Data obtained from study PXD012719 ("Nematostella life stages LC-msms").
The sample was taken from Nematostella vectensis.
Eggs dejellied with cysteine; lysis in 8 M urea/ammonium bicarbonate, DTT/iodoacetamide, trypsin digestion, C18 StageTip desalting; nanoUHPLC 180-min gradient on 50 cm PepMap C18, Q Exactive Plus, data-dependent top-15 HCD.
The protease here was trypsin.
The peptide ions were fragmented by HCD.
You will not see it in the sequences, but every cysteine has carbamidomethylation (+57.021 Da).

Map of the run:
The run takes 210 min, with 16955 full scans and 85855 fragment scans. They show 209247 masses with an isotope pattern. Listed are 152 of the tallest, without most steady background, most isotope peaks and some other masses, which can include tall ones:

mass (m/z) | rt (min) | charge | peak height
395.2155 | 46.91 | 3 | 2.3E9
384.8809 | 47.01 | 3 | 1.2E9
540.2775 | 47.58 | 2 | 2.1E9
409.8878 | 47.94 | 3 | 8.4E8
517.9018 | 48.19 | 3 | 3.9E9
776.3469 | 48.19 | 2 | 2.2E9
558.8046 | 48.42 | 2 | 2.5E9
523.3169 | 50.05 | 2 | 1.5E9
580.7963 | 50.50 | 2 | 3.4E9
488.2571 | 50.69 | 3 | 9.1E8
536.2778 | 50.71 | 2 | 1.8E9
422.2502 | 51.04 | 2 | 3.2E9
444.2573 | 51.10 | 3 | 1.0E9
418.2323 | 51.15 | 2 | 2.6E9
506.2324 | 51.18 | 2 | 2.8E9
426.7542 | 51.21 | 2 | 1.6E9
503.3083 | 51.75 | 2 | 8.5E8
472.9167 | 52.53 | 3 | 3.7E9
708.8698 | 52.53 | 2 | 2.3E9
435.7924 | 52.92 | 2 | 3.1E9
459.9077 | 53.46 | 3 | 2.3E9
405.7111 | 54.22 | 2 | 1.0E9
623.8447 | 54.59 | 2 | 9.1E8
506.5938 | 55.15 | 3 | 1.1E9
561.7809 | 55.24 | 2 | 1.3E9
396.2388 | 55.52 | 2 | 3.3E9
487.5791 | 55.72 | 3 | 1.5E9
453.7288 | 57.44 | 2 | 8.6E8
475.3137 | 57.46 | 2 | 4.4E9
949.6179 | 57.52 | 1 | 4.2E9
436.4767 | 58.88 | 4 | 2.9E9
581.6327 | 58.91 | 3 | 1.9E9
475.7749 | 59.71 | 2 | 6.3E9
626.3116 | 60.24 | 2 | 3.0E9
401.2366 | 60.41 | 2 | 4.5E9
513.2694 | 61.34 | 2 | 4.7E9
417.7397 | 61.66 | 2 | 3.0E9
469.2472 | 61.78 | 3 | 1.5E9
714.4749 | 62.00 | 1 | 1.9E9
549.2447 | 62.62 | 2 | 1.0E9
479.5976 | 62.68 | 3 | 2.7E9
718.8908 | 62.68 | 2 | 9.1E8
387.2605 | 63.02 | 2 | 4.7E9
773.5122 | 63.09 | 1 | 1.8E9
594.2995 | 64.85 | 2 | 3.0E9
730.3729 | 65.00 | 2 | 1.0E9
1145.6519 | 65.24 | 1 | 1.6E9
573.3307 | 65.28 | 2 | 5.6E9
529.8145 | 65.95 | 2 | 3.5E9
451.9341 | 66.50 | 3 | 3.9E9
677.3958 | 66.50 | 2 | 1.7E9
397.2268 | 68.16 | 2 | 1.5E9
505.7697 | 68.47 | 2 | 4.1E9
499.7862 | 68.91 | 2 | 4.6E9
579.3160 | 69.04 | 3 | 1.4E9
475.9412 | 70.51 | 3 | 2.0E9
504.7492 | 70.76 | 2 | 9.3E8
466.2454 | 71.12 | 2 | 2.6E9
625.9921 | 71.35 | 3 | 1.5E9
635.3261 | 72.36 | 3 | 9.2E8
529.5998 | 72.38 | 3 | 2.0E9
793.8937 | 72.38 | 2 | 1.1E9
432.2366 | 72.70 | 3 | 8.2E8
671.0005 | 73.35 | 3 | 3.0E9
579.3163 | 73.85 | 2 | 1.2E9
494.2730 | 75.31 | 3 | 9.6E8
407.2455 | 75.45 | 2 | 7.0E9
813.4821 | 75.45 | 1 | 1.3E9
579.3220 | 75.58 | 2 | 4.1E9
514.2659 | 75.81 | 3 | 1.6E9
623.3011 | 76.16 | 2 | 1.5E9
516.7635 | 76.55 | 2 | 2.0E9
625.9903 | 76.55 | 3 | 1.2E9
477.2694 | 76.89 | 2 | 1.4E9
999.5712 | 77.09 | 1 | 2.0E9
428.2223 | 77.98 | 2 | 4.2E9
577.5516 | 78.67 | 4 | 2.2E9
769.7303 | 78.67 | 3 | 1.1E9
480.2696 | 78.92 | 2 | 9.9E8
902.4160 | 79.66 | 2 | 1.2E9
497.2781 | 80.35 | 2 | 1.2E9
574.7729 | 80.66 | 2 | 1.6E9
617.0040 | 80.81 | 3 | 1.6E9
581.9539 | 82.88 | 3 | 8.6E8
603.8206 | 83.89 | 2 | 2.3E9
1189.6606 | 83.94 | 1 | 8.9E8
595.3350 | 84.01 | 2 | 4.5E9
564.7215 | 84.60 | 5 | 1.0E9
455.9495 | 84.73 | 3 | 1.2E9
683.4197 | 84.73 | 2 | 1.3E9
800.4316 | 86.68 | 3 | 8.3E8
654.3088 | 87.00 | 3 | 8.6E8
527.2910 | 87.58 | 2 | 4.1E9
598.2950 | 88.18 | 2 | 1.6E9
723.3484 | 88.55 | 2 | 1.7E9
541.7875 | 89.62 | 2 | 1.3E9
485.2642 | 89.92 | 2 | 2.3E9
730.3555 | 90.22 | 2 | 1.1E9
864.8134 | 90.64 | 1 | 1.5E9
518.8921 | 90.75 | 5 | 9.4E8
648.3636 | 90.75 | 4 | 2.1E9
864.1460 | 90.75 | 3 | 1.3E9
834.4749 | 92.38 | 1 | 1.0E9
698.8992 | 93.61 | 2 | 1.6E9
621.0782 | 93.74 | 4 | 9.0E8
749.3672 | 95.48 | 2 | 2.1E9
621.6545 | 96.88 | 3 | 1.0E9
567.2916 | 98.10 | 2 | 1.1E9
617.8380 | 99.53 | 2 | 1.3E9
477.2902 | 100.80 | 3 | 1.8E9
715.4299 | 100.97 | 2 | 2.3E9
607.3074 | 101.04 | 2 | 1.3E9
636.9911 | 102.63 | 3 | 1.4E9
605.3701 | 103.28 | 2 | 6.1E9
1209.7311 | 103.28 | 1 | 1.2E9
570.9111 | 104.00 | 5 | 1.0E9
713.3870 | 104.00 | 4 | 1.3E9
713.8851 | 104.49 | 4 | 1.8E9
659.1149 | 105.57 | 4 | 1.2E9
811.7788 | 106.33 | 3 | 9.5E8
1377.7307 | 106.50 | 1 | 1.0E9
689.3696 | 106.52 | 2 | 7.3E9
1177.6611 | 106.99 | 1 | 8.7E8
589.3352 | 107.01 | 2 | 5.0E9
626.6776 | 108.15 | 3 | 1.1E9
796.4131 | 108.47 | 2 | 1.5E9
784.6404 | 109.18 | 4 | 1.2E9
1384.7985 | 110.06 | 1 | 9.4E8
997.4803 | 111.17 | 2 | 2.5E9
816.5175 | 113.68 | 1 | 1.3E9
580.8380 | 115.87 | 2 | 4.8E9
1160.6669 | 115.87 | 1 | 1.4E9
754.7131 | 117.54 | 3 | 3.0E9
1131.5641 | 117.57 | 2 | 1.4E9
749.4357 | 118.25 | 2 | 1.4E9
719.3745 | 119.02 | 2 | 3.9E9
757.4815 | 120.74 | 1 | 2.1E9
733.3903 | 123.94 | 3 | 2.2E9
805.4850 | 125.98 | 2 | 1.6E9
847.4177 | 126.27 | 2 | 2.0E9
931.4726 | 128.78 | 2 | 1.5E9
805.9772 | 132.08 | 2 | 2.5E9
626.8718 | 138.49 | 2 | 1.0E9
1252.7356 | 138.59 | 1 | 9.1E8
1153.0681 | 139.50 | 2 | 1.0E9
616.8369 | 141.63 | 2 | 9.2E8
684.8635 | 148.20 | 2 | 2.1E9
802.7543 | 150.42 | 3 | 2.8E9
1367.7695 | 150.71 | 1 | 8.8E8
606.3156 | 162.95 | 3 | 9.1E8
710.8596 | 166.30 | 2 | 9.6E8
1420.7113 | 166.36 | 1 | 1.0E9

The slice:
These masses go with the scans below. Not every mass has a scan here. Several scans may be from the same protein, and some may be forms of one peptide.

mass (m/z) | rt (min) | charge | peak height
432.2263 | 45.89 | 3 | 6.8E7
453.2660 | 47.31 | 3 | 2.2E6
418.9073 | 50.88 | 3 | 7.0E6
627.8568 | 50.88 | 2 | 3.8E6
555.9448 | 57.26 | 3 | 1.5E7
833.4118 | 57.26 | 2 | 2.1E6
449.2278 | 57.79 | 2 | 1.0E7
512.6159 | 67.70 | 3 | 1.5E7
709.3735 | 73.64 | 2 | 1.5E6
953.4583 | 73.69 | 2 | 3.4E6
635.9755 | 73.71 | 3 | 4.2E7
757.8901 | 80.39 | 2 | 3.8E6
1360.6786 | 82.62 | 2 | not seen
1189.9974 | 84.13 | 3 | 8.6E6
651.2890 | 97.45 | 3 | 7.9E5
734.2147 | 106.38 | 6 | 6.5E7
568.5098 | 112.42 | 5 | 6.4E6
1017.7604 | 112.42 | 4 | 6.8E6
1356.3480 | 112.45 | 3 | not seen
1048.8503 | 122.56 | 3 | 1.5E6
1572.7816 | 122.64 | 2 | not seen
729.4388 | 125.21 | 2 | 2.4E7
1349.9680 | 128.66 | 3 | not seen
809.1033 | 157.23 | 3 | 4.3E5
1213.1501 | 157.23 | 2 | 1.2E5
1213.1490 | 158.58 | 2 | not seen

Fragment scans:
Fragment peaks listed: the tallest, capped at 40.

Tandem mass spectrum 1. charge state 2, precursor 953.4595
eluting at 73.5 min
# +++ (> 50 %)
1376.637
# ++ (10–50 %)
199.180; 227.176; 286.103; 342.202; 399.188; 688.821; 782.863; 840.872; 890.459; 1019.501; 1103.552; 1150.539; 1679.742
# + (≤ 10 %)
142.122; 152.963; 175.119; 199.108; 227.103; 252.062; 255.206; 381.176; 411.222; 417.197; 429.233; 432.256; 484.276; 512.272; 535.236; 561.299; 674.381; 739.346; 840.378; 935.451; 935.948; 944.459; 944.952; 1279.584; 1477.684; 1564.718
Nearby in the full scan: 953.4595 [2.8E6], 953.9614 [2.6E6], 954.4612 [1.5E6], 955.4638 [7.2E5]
Fragment assignments: 175.119: y1+ +R | 432.256: y3+ +KE | 561.299: y4+ +E | 674.381: y5+ +I | 890.459: y7+ +SE | 1019.501: y8+ +E | 1150.539: y9+ +M | 1279.584: y10+ +E | 1376.637: y11+ +P | 688.821: y11++ | 1477.684: y12+ +T | 739.346: y12++ | 1564.718: y13+ +S | 782.863: y13++ | 1679.742: y14+ +D | 840.378: y14++ | 227.176: b2+ +LI | 342.202: b3+ +D | 429.233: b4+ +S | 411.222: b4-H2O+ | 512.272: b5-H2O+ | 199.180: a2+ | 944.459: p-H2O++ | 944.952: p-NH3++ | 199.108: int(TP) | 227.103: int(PE) | 417.197: int(IDST)
Interpretation: LIDSTPEMESEIEKER
Assignment confidence: confident, 99%
Lower-ranked matches: none
Protein: ATP synthase-coupling factor 6, mitochondrial (NEMVEDRAFT_v1g248032, A7SY16)

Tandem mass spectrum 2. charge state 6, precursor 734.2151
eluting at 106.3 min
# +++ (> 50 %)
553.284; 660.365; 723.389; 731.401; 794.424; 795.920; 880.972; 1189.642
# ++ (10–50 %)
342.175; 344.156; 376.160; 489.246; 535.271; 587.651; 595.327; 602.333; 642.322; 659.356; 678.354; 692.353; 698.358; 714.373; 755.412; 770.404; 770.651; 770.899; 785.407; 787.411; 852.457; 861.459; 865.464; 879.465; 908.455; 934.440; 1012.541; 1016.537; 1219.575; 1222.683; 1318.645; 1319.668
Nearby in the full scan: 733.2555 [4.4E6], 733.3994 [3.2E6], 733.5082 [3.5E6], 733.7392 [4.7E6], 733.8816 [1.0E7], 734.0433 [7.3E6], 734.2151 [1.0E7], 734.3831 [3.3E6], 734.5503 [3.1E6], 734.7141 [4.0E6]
Fragment assignments: no ion series assigned
Interpretation: no confident match

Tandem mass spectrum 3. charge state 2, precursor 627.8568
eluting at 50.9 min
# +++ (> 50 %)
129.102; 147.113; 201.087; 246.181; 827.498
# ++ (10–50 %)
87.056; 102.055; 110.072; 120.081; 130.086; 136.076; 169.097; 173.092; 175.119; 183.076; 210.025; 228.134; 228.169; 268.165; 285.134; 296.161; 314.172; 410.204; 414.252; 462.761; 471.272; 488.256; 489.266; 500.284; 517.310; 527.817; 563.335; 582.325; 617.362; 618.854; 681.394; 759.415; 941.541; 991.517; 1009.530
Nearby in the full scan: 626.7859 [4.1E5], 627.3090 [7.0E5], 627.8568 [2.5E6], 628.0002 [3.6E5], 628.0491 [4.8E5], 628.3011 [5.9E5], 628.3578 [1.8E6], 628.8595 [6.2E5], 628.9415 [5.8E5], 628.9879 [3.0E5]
Fragment assignments: 147.113: y1+ +K | 246.181: y2+ +V | 489.266: y4+ +QD | 617.362: y5+ +K | 827.498: y7+ +PI | 414.252: y7++ | 941.541: y8+ +N | 471.272: y8++ | 527.817: y9++ +L | 563.335: y10++ +A | 201.087: b2+ +EA | 314.172: b3+ +L | 1009.530: b9+ | 129.102: y1-H2O+ | 130.086: y1-NH3+ | 228.169: y2-H2O+ | 462.761: y8-NH3++ | 183.076: b2-H2O+ | 296.161: b3-H2O+ | 410.204: b4-H2O+ | 991.517: b9-H2O+ | 102.055: a1+ | 173.092: a2+ | 618.854: p-H2O++ | 228.134: int(LN) | 582.325: int(PIKQD) | 681.394: int(PIKQDV) | 87.056: imm. N
Interpretation: EALNPIKQDVK
Assignment confidence: confident, 99%
Lower-ranked matches: none
Protein: Inorganic pyrophosphatase (NEMVEDRAFT_v1g191879, A7SNY2)

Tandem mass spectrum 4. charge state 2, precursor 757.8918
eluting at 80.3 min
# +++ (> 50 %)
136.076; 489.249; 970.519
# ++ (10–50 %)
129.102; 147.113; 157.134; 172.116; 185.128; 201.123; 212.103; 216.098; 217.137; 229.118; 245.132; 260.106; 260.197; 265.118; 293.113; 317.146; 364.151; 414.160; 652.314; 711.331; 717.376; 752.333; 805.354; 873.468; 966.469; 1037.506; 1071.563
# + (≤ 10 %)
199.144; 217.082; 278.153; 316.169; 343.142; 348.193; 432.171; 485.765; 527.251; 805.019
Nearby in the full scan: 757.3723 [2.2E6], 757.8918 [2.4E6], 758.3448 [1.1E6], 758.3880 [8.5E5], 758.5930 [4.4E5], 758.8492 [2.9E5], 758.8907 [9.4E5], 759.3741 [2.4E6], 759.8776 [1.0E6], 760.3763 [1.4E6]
Fragment assignments: 147.113: y1+ +K | 260.197: y2+ +L | 717.376: y6+ | 873.468: y8+ +GV | 970.519: y9+ +P | 485.765: y9++ | 1071.563: y10+ +T | 229.118: b2+ +ID | 129.102: y1-H2O+ | 527.251: b5-H2O+ | 201.123: a2+ | 317.146: int(TNT) | 432.171: int(DTNT)
Interpretation: IDTNTPGVNDLDLK
Assignment confidence: likely, 75%
Lower-ranked matches: something else - unlikely, 25%

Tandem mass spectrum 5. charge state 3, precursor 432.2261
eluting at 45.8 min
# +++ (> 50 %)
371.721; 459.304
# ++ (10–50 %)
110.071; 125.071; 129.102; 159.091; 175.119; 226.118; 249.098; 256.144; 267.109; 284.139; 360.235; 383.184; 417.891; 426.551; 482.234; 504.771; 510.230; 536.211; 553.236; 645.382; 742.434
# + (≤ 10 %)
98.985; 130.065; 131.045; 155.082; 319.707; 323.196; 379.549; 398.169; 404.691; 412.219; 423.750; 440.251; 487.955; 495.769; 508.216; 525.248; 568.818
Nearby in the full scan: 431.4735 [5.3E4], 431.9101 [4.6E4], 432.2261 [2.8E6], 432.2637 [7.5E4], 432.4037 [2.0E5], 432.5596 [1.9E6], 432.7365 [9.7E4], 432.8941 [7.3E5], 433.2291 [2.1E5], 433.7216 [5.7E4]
Fragment assignments: no ion series assigned
Interpretation: unknown

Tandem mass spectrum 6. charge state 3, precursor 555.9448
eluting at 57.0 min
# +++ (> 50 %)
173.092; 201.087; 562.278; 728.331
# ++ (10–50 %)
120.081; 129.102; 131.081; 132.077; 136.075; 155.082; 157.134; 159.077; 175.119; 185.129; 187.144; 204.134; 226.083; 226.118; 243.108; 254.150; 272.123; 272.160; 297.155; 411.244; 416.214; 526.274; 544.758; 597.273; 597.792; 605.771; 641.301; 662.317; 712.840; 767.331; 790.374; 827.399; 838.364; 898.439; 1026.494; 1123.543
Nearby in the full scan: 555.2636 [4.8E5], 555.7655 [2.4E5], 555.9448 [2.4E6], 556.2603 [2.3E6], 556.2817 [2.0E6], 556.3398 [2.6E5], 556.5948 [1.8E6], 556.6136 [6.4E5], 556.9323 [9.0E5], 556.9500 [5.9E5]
Fragment assignments: 175.119: y1+ +R | 411.244: y3+ +VH | 526.274: y4+ +D | 641.301: y5+ +D | 728.331: y6+ +S | 827.399: y7+ +V | 898.439: y8+ +A | 1026.494: y9+ +Q | 1123.543: y10+ +P | 562.278: y10++ | 597.792: y11++ +A | 201.087: b2+ +AE | 272.123: b3+ +A | 173.092: a2+ | 131.081: int(SA-CO) | 157.134: int(AL-CO) | 159.077: int(SA) | 185.129: int(AL) | 226.118: int(PQ) | 254.150: int(ALS-H2O) | 272.160: int(ALS) | 297.155: int(APQ)
Interpretation: AEALSAPQAVSDDVHR
Assignment confidence: confident, 99%
Lower-ranked matches: none
Protein: Inorganic pyrophosphatase (NEMVEDRAFT_v1g191879, A7SNY2)

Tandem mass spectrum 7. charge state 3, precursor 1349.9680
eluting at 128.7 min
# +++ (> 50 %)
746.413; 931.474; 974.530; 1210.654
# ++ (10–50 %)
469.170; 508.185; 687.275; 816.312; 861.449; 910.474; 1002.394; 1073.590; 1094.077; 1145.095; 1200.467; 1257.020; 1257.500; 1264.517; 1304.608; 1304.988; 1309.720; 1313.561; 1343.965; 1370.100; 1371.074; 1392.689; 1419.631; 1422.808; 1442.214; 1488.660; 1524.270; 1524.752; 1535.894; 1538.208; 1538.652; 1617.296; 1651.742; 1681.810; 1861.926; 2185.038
Fragment assignments: 746.413: y7+ | 861.449: y8+ +D | 974.530: y9+ +L | 1073.590: y10+ +V | 1210.654: y11+ +H | 1309.720: y12+ +V | 1422.808: y13+ +L | 1535.894: y14+ +I | 1392.689: y24++ | 1442.214: y25++ +V | 469.170: b4+ | 687.275: b6+ +AF | 816.312: b7+ +E | 1002.394: b8+ +W | 1264.517: b10+ +YV | 1200.467: b19++ | 1257.020: b20++ +L | 1313.561: b21++ +I | 1370.100: b22++ +L | 1419.631: b23++ +V | 1651.742: b27++ | 1343.965: p-H2O+++
Interpretation: HSEDAFEWYVNNMHHEEDELILVHVLDSAAIQTR
Assignment confidence: probable, 90%
Lower-ranked matches: none
Protein: UspA domain-containing protein (NEMVEDRAFT_v1g236573, A7RRQ2)

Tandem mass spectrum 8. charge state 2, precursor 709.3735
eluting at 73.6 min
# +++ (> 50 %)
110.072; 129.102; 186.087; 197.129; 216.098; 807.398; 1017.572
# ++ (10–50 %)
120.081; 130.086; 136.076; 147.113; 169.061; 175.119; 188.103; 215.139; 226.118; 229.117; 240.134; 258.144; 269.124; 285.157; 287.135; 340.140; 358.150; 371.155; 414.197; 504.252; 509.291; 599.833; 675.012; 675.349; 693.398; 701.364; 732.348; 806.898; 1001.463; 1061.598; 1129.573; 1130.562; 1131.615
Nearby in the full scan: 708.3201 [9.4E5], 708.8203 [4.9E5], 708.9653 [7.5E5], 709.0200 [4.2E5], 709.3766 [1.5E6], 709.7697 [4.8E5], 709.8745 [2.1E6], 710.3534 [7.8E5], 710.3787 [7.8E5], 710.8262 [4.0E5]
Fragment assignments: 175.119: y1+ +R | 693.398: y5+ | 1017.572: y8+ +PQV | 509.291: y8++ | 1131.615: y9+ +N | 216.098: b2+ +NT | 287.135: b3+ +A | 269.124: b3-H2O+ | 188.103: a2+ | 136.076: imm. Y
Interpretation: NTANPQVEYIIR
Assignment confidence: confident, 99%
Lower-ranked matches: none
Protein: Intraflagellar transport protein 56 (NEMVEDRAFT_v1g141906, A7T1L6)

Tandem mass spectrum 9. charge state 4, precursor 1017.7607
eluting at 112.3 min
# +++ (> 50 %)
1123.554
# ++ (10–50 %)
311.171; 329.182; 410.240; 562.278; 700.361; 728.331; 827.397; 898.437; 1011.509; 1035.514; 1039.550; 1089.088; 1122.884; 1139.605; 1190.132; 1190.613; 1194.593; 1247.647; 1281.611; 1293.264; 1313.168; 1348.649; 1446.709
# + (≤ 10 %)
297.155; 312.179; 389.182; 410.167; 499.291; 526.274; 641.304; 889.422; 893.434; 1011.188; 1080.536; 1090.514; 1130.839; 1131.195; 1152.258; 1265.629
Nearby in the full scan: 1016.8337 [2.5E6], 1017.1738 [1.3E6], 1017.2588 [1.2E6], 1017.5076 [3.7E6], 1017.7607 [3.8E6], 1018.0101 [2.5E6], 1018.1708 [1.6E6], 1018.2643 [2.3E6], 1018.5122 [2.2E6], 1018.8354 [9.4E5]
Fragment assignments: 312.179: y2+ +HR | 526.274: y4+ +DV | 641.304: y5+ +D | 728.331: y6+ +S | 827.397: y7+ +V | 898.437: y8+ +A | 1123.554: y10+ +PQ | 562.278: y10++ | 1194.593: y11+ +A | 1281.611: y12+ +S | 1446.709: y27++ | 1122.884: y31+++ | 329.182: b3+ +NLT | 499.291: b5+ +VA | 700.361: b7+ +NS | 311.171: b3-H2O+ | 410.240: b4-H2O+ | 297.155: int(APQ)
Interpretation: NLTVANSPYTINQDDANTIINKAEALSAPQAVSDDVHR isolated at M+2
Assignment confidence: likely, 80%
Lower-ranked matches: NLTVANSPYTINQDDANTIIN[+0.9840]KAEALSAPQAVSDDVHR isolated at M+1 - unlikely, 5%; something else - unlikely, 15%
Protein: Inorganic pyrophosphatase (NEMVEDRAFT_v1g191879, A7SNY2)

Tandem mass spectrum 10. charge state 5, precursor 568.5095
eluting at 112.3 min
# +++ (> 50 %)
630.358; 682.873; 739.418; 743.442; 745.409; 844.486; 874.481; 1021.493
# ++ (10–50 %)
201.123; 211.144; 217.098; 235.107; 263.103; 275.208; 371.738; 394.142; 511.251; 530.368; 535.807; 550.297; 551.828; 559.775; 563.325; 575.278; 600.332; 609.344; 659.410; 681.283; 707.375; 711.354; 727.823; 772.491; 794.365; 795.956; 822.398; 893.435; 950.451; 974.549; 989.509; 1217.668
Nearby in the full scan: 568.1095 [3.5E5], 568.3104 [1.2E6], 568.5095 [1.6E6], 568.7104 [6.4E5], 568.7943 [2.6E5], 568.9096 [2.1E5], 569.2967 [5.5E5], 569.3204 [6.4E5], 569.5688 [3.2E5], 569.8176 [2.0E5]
Fragment assignments: no ion series assigned
Interpretation: unassigned

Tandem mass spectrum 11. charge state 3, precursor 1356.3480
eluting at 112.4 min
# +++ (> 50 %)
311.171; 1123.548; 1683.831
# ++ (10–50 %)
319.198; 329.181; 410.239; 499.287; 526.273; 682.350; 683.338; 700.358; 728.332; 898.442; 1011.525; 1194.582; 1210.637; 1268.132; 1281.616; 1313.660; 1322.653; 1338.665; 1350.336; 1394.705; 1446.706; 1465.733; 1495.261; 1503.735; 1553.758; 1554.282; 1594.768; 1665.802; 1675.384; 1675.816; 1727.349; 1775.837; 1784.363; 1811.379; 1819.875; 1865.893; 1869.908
Fragment assignments: 526.273: y4+ | 728.332: y6+ +SD | 898.442: y8+ +AV | 1123.548: y10+ +PQ | 1194.582: y11+ +A | 1281.616: y12+ +S | 1394.705: y13+ +L | 1465.733: y14+ +A | 1594.768: y15+ +E | 1665.802: y16+ +A | 1210.637: y23++ | 1268.132: y24++ +D | 1446.706: y27++ +NQD | 1553.758: y29++ +TI | 1683.831: y31++ +PY | 1727.349: y32++ +S | 1784.363: y33++ +N | 1819.875: y34++ +A | 329.181: b3+ +NLT | 499.287: b5+ +VA | 700.358: b7+ +NS | 1775.837: y33-NH3++ | 1811.379: y34-NH3++ | 311.171: b3-H2O+ | 410.239: b4-H2O+ | 682.350: b7-H2O+ | 683.338: b7-NH3+ | 1350.336: p-NH3+++
Interpretation: NLTVANSPYTINQDDANTIINKAEALSAPQAVSDDVHR isolated at M+1
Assignment confidence: confident, 99%
Lower-ranked matches: none
Protein: Inorganic pyrophosphatase (NEMVEDRAFT_v1g191879, A7SNY2)

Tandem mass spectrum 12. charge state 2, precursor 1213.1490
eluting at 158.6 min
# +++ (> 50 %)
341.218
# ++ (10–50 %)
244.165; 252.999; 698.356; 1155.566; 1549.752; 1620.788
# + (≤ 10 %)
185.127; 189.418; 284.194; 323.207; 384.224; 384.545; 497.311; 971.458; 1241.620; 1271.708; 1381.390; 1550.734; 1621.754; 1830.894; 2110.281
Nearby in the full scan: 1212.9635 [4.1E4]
Fragment assignments: 244.165: y2+ +PK | 341.218: y3+ +P | 185.127: b2+ +AL | 384.224: b4+ +AQ | 497.311: b5+ +L | 1155.566: b11+ | 323.207: y3-H2O+
Interpretation: ALAQLVEDEDALQFLSDIIPPK
Assignment confidence: probable, 90%
Lower-ranked matches: none
Protein: Chromatin accessibility complex protein 1 (NEMVEDRAFT_v1g239929, A7RQA2)

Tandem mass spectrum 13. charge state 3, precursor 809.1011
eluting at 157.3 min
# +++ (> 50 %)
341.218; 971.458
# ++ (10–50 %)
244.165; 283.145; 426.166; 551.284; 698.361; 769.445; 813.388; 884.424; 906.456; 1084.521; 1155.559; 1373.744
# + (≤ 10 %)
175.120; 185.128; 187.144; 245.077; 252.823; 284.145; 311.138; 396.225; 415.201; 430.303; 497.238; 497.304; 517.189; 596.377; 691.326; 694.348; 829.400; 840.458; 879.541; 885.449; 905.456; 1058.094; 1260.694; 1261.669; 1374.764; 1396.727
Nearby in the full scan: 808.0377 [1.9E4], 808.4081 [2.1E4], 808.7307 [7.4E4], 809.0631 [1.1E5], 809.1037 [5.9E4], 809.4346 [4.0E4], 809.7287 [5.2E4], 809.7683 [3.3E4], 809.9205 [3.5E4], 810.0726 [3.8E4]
Same neutral mass as scan 12, in a different charge state. Recurring here: that scan's b2+, b5+, b11+, y2+ and y3+.
Fragment assignments: 244.165: y2+ +PK | 341.218: y3+ +P | 769.445: y7+ | 185.128: b2+ +AL | 497.304: b5+ +AQL | 596.377: b6+ +V | 1084.521: b10+ | 1155.559: b11+ +A | 906.456: y16-H2O++
Interpretation: ALAQLVEDEDALQFLSDIIPPK
Assignment confidence: probable, 90%
Lower-ranked matches: none
Protein: Chromatin accessibility complex protein 1 (NEMVEDRAFT_v1g239929, A7RQA2)

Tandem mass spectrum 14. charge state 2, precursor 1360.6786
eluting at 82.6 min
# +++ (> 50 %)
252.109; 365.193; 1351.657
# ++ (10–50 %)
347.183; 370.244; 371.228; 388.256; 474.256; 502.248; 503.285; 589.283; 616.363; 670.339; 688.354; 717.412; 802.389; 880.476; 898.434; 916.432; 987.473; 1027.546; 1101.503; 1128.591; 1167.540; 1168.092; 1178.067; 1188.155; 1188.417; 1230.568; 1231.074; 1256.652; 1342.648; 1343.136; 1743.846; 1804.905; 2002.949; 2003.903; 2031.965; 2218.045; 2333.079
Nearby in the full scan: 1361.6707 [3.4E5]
Fragment assignments: 388.256: y3+ +QIK | 503.285: y4+ +D | 616.363: y5+ +L | 717.412: y6+ +T | 880.476: y7+ +Y | 1027.546: y8+ +F | 1128.591: y9+ +T | 1256.652: y10+ +Q | 2031.965: y17+ | 2218.045: y19+ +SV | 1178.067: y20++ +H | 252.109: b2+ +NH | 365.193: b3+ +L | 502.248: b4+ +H | 589.283: b5+ +S | 688.354: b6+ +V | 802.389: b7+ +N | 916.432: b8+ +N | 987.473: b9+ +A | 1101.503: b10+ +N | 1230.568: b21++ | 370.244: y3-H2O+ | 371.228: y3-NH3+ | 347.183: b3-H2O+ | 670.339: b6-H2O+ | 898.434: b8-H2O+ | 474.256: a4+ | 1351.657: p-NH3++ | 1231.074: b21++ 13C
Interpretation: NHLHSVNNANSQFQTFYTLDQIK isolated at M+1
Assignment confidence: probable, 90%
Lower-ranked matches: none
Protein: Sterol carrier protein 2 (NEMVEDRAFT_v1g207642, A7S6P2)

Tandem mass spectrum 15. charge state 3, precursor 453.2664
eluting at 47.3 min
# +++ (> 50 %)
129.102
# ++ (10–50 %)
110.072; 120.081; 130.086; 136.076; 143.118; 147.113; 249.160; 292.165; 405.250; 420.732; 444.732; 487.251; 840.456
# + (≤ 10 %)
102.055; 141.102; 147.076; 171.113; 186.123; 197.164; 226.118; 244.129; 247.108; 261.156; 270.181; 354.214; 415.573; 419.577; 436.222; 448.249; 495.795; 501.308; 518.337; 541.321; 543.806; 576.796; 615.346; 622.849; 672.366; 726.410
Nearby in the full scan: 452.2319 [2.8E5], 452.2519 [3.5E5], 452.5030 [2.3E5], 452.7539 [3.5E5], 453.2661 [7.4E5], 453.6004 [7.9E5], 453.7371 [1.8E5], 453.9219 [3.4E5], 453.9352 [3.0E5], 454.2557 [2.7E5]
Fragment assignments: 147.113: y1+ +K | 261.156: y2+ +N | 487.251: y4+ +PE | 244.129: y4++ | 615.346: y5+ +K | 672.366: y6+ +G | 840.456: y8+ +PA | 420.732: y8++ | 541.321: y10++ +KI | 622.849: y11++ +Y | 415.573: y11+++ | 405.250: b3+ +IYK | 518.337: b4+ +I | 129.102: y1-H2O+ | 130.086: y1-NH3+ | 501.308: b4-NH3+ | 249.160: a2+ | 186.123: int(GK) | 226.118: int(PAG) | 292.165: int(YK) | 354.214: int(PAGK) | 102.055: imm. E | 136.076: imm. Y
Interpretation: IYKIPAGKPENK
Assignment confidence: confident, 99%
Lower-ranked matches: none
Protein: Inorganic pyrophosphatase (NEMVEDRAFT_v1g191879, A7SNY2)

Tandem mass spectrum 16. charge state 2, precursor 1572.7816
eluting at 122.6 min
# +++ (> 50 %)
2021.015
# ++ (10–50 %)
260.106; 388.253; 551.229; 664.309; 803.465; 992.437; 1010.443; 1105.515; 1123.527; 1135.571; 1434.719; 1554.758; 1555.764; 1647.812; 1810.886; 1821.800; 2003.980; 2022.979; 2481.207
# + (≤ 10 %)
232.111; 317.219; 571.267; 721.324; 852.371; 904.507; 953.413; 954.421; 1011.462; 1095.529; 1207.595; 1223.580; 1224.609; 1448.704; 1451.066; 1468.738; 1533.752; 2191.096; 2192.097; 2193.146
Fragment assignments: 317.219: y3+ +LGK | 388.253: y4+ +A | 803.465: y9+ | 904.507: y10+ +T | 1135.571: y12+ +CA | 1434.719: y15+ +NNA | 1533.752: y16+ +V | 1647.812: y17+ +N | 1810.886: y18+ +Y | 2021.015: y20+ +PI | 2191.096: y22+ +GI | 260.106: b2+ +CV | 551.229: b4+ +YQ | 664.309: b5+ +L | 721.324: b6+ +G | 852.371: b7+ +M | 953.413: b8+ +T | 1010.443: b9+ +G | 1123.527: b10+ +I | 2003.980: y20-NH3+ | 992.437: b9-H2O+ | 1105.515: b10-H2O+ | 232.111: a2+ | 1095.529: a10+ | 954.421: b8+ 13C | 2192.097: y22+ 13C
Interpretation: CVYQLGMTGIPIYNVNNACATGSSALALGK isolated at M+1
Assignment confidence: probable, 90%
Lower-ranked matches: none
Protein: Sterol carrier protein 2 (NEMVEDRAFT_v1g207642, A7S6P2)

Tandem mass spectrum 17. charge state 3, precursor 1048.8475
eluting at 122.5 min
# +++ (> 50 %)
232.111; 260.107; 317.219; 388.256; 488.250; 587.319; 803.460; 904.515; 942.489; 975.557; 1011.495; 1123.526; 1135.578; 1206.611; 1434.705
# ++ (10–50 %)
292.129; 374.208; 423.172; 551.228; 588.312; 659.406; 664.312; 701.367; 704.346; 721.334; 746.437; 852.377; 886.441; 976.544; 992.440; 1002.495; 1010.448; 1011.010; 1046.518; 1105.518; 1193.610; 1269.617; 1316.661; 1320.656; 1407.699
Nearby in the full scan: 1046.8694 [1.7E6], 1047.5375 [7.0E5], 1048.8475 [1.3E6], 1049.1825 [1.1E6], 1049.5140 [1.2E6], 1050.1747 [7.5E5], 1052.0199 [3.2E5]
Fragment assignments: 317.219: y3+ +LGK | 388.256: y4+ +A | 659.406: y7+ +SAL | 746.437: y8+ +S | 803.460: y9+ +G | 904.515: y10+ +T | 975.557: y11+ +A | 1135.578: y12+ +C | 1206.611: y13+ +A | 1320.656: y14+ +N | 1434.705: y15+ +N | 1011.010: y20++ | 260.107: b2+ +CV | 423.172: b3+ +Y | 551.228: b4+ +Q | 664.312: b5+ +L | 721.334: b6+ +G | 852.377: b7+ +M | 1010.448: b9+ +TG | 1123.526: b10+ +I | 1002.495: y20-NH3++ | 992.440: b9-H2O+ | 1105.518: b10-H2O+ | 232.111: a2+ | 292.129: int(YQ) | 374.208: int(PIY) | 488.250: int(PIYN) | 587.319: int(PIYNV) | 701.367: int(PIYNVN)
Interpretation: CVYQLGMTGIPIYNVNNACATGSSALALGK isolated at M+1
Assignment confidence: probable, 95%
Lower-ranked matches: none
Protein: Sterol carrier protein 2 (NEMVEDRAFT_v1g207642, A7S6P2)

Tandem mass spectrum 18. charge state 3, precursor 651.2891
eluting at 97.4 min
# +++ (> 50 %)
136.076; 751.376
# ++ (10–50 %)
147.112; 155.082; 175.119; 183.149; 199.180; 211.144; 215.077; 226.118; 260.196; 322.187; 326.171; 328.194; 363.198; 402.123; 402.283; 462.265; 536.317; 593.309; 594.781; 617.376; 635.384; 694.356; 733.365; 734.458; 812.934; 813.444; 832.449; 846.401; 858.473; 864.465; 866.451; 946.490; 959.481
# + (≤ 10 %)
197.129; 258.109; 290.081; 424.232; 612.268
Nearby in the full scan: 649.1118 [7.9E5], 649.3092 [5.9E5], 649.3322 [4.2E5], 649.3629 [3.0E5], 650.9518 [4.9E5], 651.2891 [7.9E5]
Fragment assignments: 175.119: y1+ +R | 363.198: y3+ +ST | 462.265: y4+ +V | 593.309: y5+ +M | 694.356: y6+ +T | 751.376: y7+ +G | 864.465: y8+ +I | 402.123: b4+ | 612.268: b6+ +PI | 733.365: y7-H2O+ | 326.171: int(DPI)
Interpretation: GDNDPIDACEIGTMVSTR isolated at M+1
Assignment confidence: confident, 99%
Lower-ranked matches: none
Protein: Inorganic pyrophosphatase (NEMVEDRAFT_v1g191879, A7SNY2)

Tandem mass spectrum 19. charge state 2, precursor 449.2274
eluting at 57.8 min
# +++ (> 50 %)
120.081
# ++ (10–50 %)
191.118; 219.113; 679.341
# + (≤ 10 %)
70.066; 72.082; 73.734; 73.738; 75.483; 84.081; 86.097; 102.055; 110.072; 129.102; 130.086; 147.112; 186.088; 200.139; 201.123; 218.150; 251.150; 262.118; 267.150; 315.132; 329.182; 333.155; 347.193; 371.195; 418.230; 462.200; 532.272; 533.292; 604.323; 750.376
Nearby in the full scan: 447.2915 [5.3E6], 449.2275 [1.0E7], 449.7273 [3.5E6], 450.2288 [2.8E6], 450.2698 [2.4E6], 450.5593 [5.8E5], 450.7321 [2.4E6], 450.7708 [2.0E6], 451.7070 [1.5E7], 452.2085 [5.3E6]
Fragment assignments: 147.112: y1+ +K | 218.150: y2+ +A | 347.193: y3+ +E | 418.230: y4+ +A | 532.272: y5+ +N | 679.341: y6+ +F | 750.376: y7+ +A | 219.113: b2+ +FA | 129.102: y1-H2O+ | 130.086: y1-NH3+ | 200.139: y2-H2O+ | 201.123: y2-NH3+ | 329.182: y3-H2O+ | 191.118: a2+ | 186.088: int(NA) | 262.118: int(FN) | 315.132: int(NAE) | 333.155: int(AFN) | 462.200: int(FNAE) | 84.081: imm. K-NH3 | 102.055: imm. E | 120.081: imm. F
Interpretation: FAFNAEAK
Assignment confidence: confident, 99%
Lower-ranked matches: none
Protein: Inorganic pyrophosphatase (NEMVEDRAFT_v1g191879, A7SNY2)

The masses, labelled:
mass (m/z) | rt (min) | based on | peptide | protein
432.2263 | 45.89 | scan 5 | unlabelled | -
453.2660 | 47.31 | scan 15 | IYKIPAGKPENK | Inorganic pyrophosphatase (A7SNY2)
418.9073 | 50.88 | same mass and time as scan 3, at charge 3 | EALNPIKQDVK | Inorganic pyrophosphatase (A7SNY2)
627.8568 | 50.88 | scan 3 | EALNPIKQDVK | Inorganic pyrophosphatase (A7SNY2)
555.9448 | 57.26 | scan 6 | AEALSAPQAVSDDVHR | Inorganic pyrophosphatase (A7SNY2)
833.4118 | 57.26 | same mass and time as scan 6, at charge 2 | AEALSAPQAVSDDVHR | Inorganic pyrophosphatase (A7SNY2)
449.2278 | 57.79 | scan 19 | FAFNAEAK | Inorganic pyrophosphatase (A7SNY2)
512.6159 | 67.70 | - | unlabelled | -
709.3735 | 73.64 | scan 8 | NTANPQVEYIIR | Intraflagellar transport protein 56 (A7T1L6)
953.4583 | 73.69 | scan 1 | LIDSTPEMESEIEKER | ATP synthase-coupling factor 6, mitochondrial (A7SY16)
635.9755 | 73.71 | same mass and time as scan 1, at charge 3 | LIDSTPEMESEIEKER | ATP synthase-coupling factor 6, mitochondrial (A7SY16)
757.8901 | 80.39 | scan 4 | IDTNTPGVNDLDLK (uncertain) | -
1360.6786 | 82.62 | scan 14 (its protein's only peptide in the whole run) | NHLHSVNNANSQFQTFYTLDQIK isolated at M+1 | Sterol carrier protein 2 (A7S6P2) (rests on one peptide)
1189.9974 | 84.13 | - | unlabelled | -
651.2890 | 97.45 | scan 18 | GDNDPIDACEIGTMVSTR isolated at M+1 | Inorganic pyrophosphatase (A7SNY2)
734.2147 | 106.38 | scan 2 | unlabelled | -
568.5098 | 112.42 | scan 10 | unlabelled | -
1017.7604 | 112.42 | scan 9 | NLTVANSPYTINQDDANTIINKAEALSAPQAVSDDVHR isolated at M+2 (uncertain) | Inorganic pyrophosphatase (A7SNY2)
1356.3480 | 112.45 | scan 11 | NLTVANSPYTINQDDANTIINKAEALSAPQAVSDDVHR isolated at M+1 | Inorganic pyrophosphatase (A7SNY2)
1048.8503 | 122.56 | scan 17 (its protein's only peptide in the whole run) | CVYQLGMTGIPIYNVNNACATGSSALALGK isolated at M+1 | Sterol carrier protein 2 (A7S6P2) (rests on one peptide)
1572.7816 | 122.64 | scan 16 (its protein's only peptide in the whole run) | CVYQLGMTGIPIYNVNNACATGSSALALGK isolated at M+1 | Sterol carrier protein 2 (A7S6P2) (rests on one peptide)
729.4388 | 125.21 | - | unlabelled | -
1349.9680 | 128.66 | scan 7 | HSEDAFEWYVNNMHHEEDELILVHVLDSAAIQTR | UspA domain-containing protein (A7RRQ2)
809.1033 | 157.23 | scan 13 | ALAQLVEDEDALQFLSDIIPPK | Chromatin accessibility complex protein 1 (A7RQA2)
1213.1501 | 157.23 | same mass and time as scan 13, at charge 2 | ALAQLVEDEDALQFLSDIIPPK | Chromatin accessibility complex protein 1 (A7RQA2)
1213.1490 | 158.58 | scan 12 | ALAQLVEDEDALQFLSDIIPPK | Chromatin accessibility complex protein 1 (A7RQA2)

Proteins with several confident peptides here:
- Scans 3, 6, 9, 11, 15, 18 and 19: 6 peptides of Inorganic pyrophosphatase (NEMVEDRAFT_v1g191879, A7SNY2). These scans cover residues 65-75, 116-133, 193-212 and 246-283 of its 290 residues.
- Scans 14, 16 and 17: 2 peptides of Sterol carrier protein 2 (NEMVEDRAFT_v1g207642, A7S6P2). These scans cover residues 67-96 and 180-202 of its 537 residues.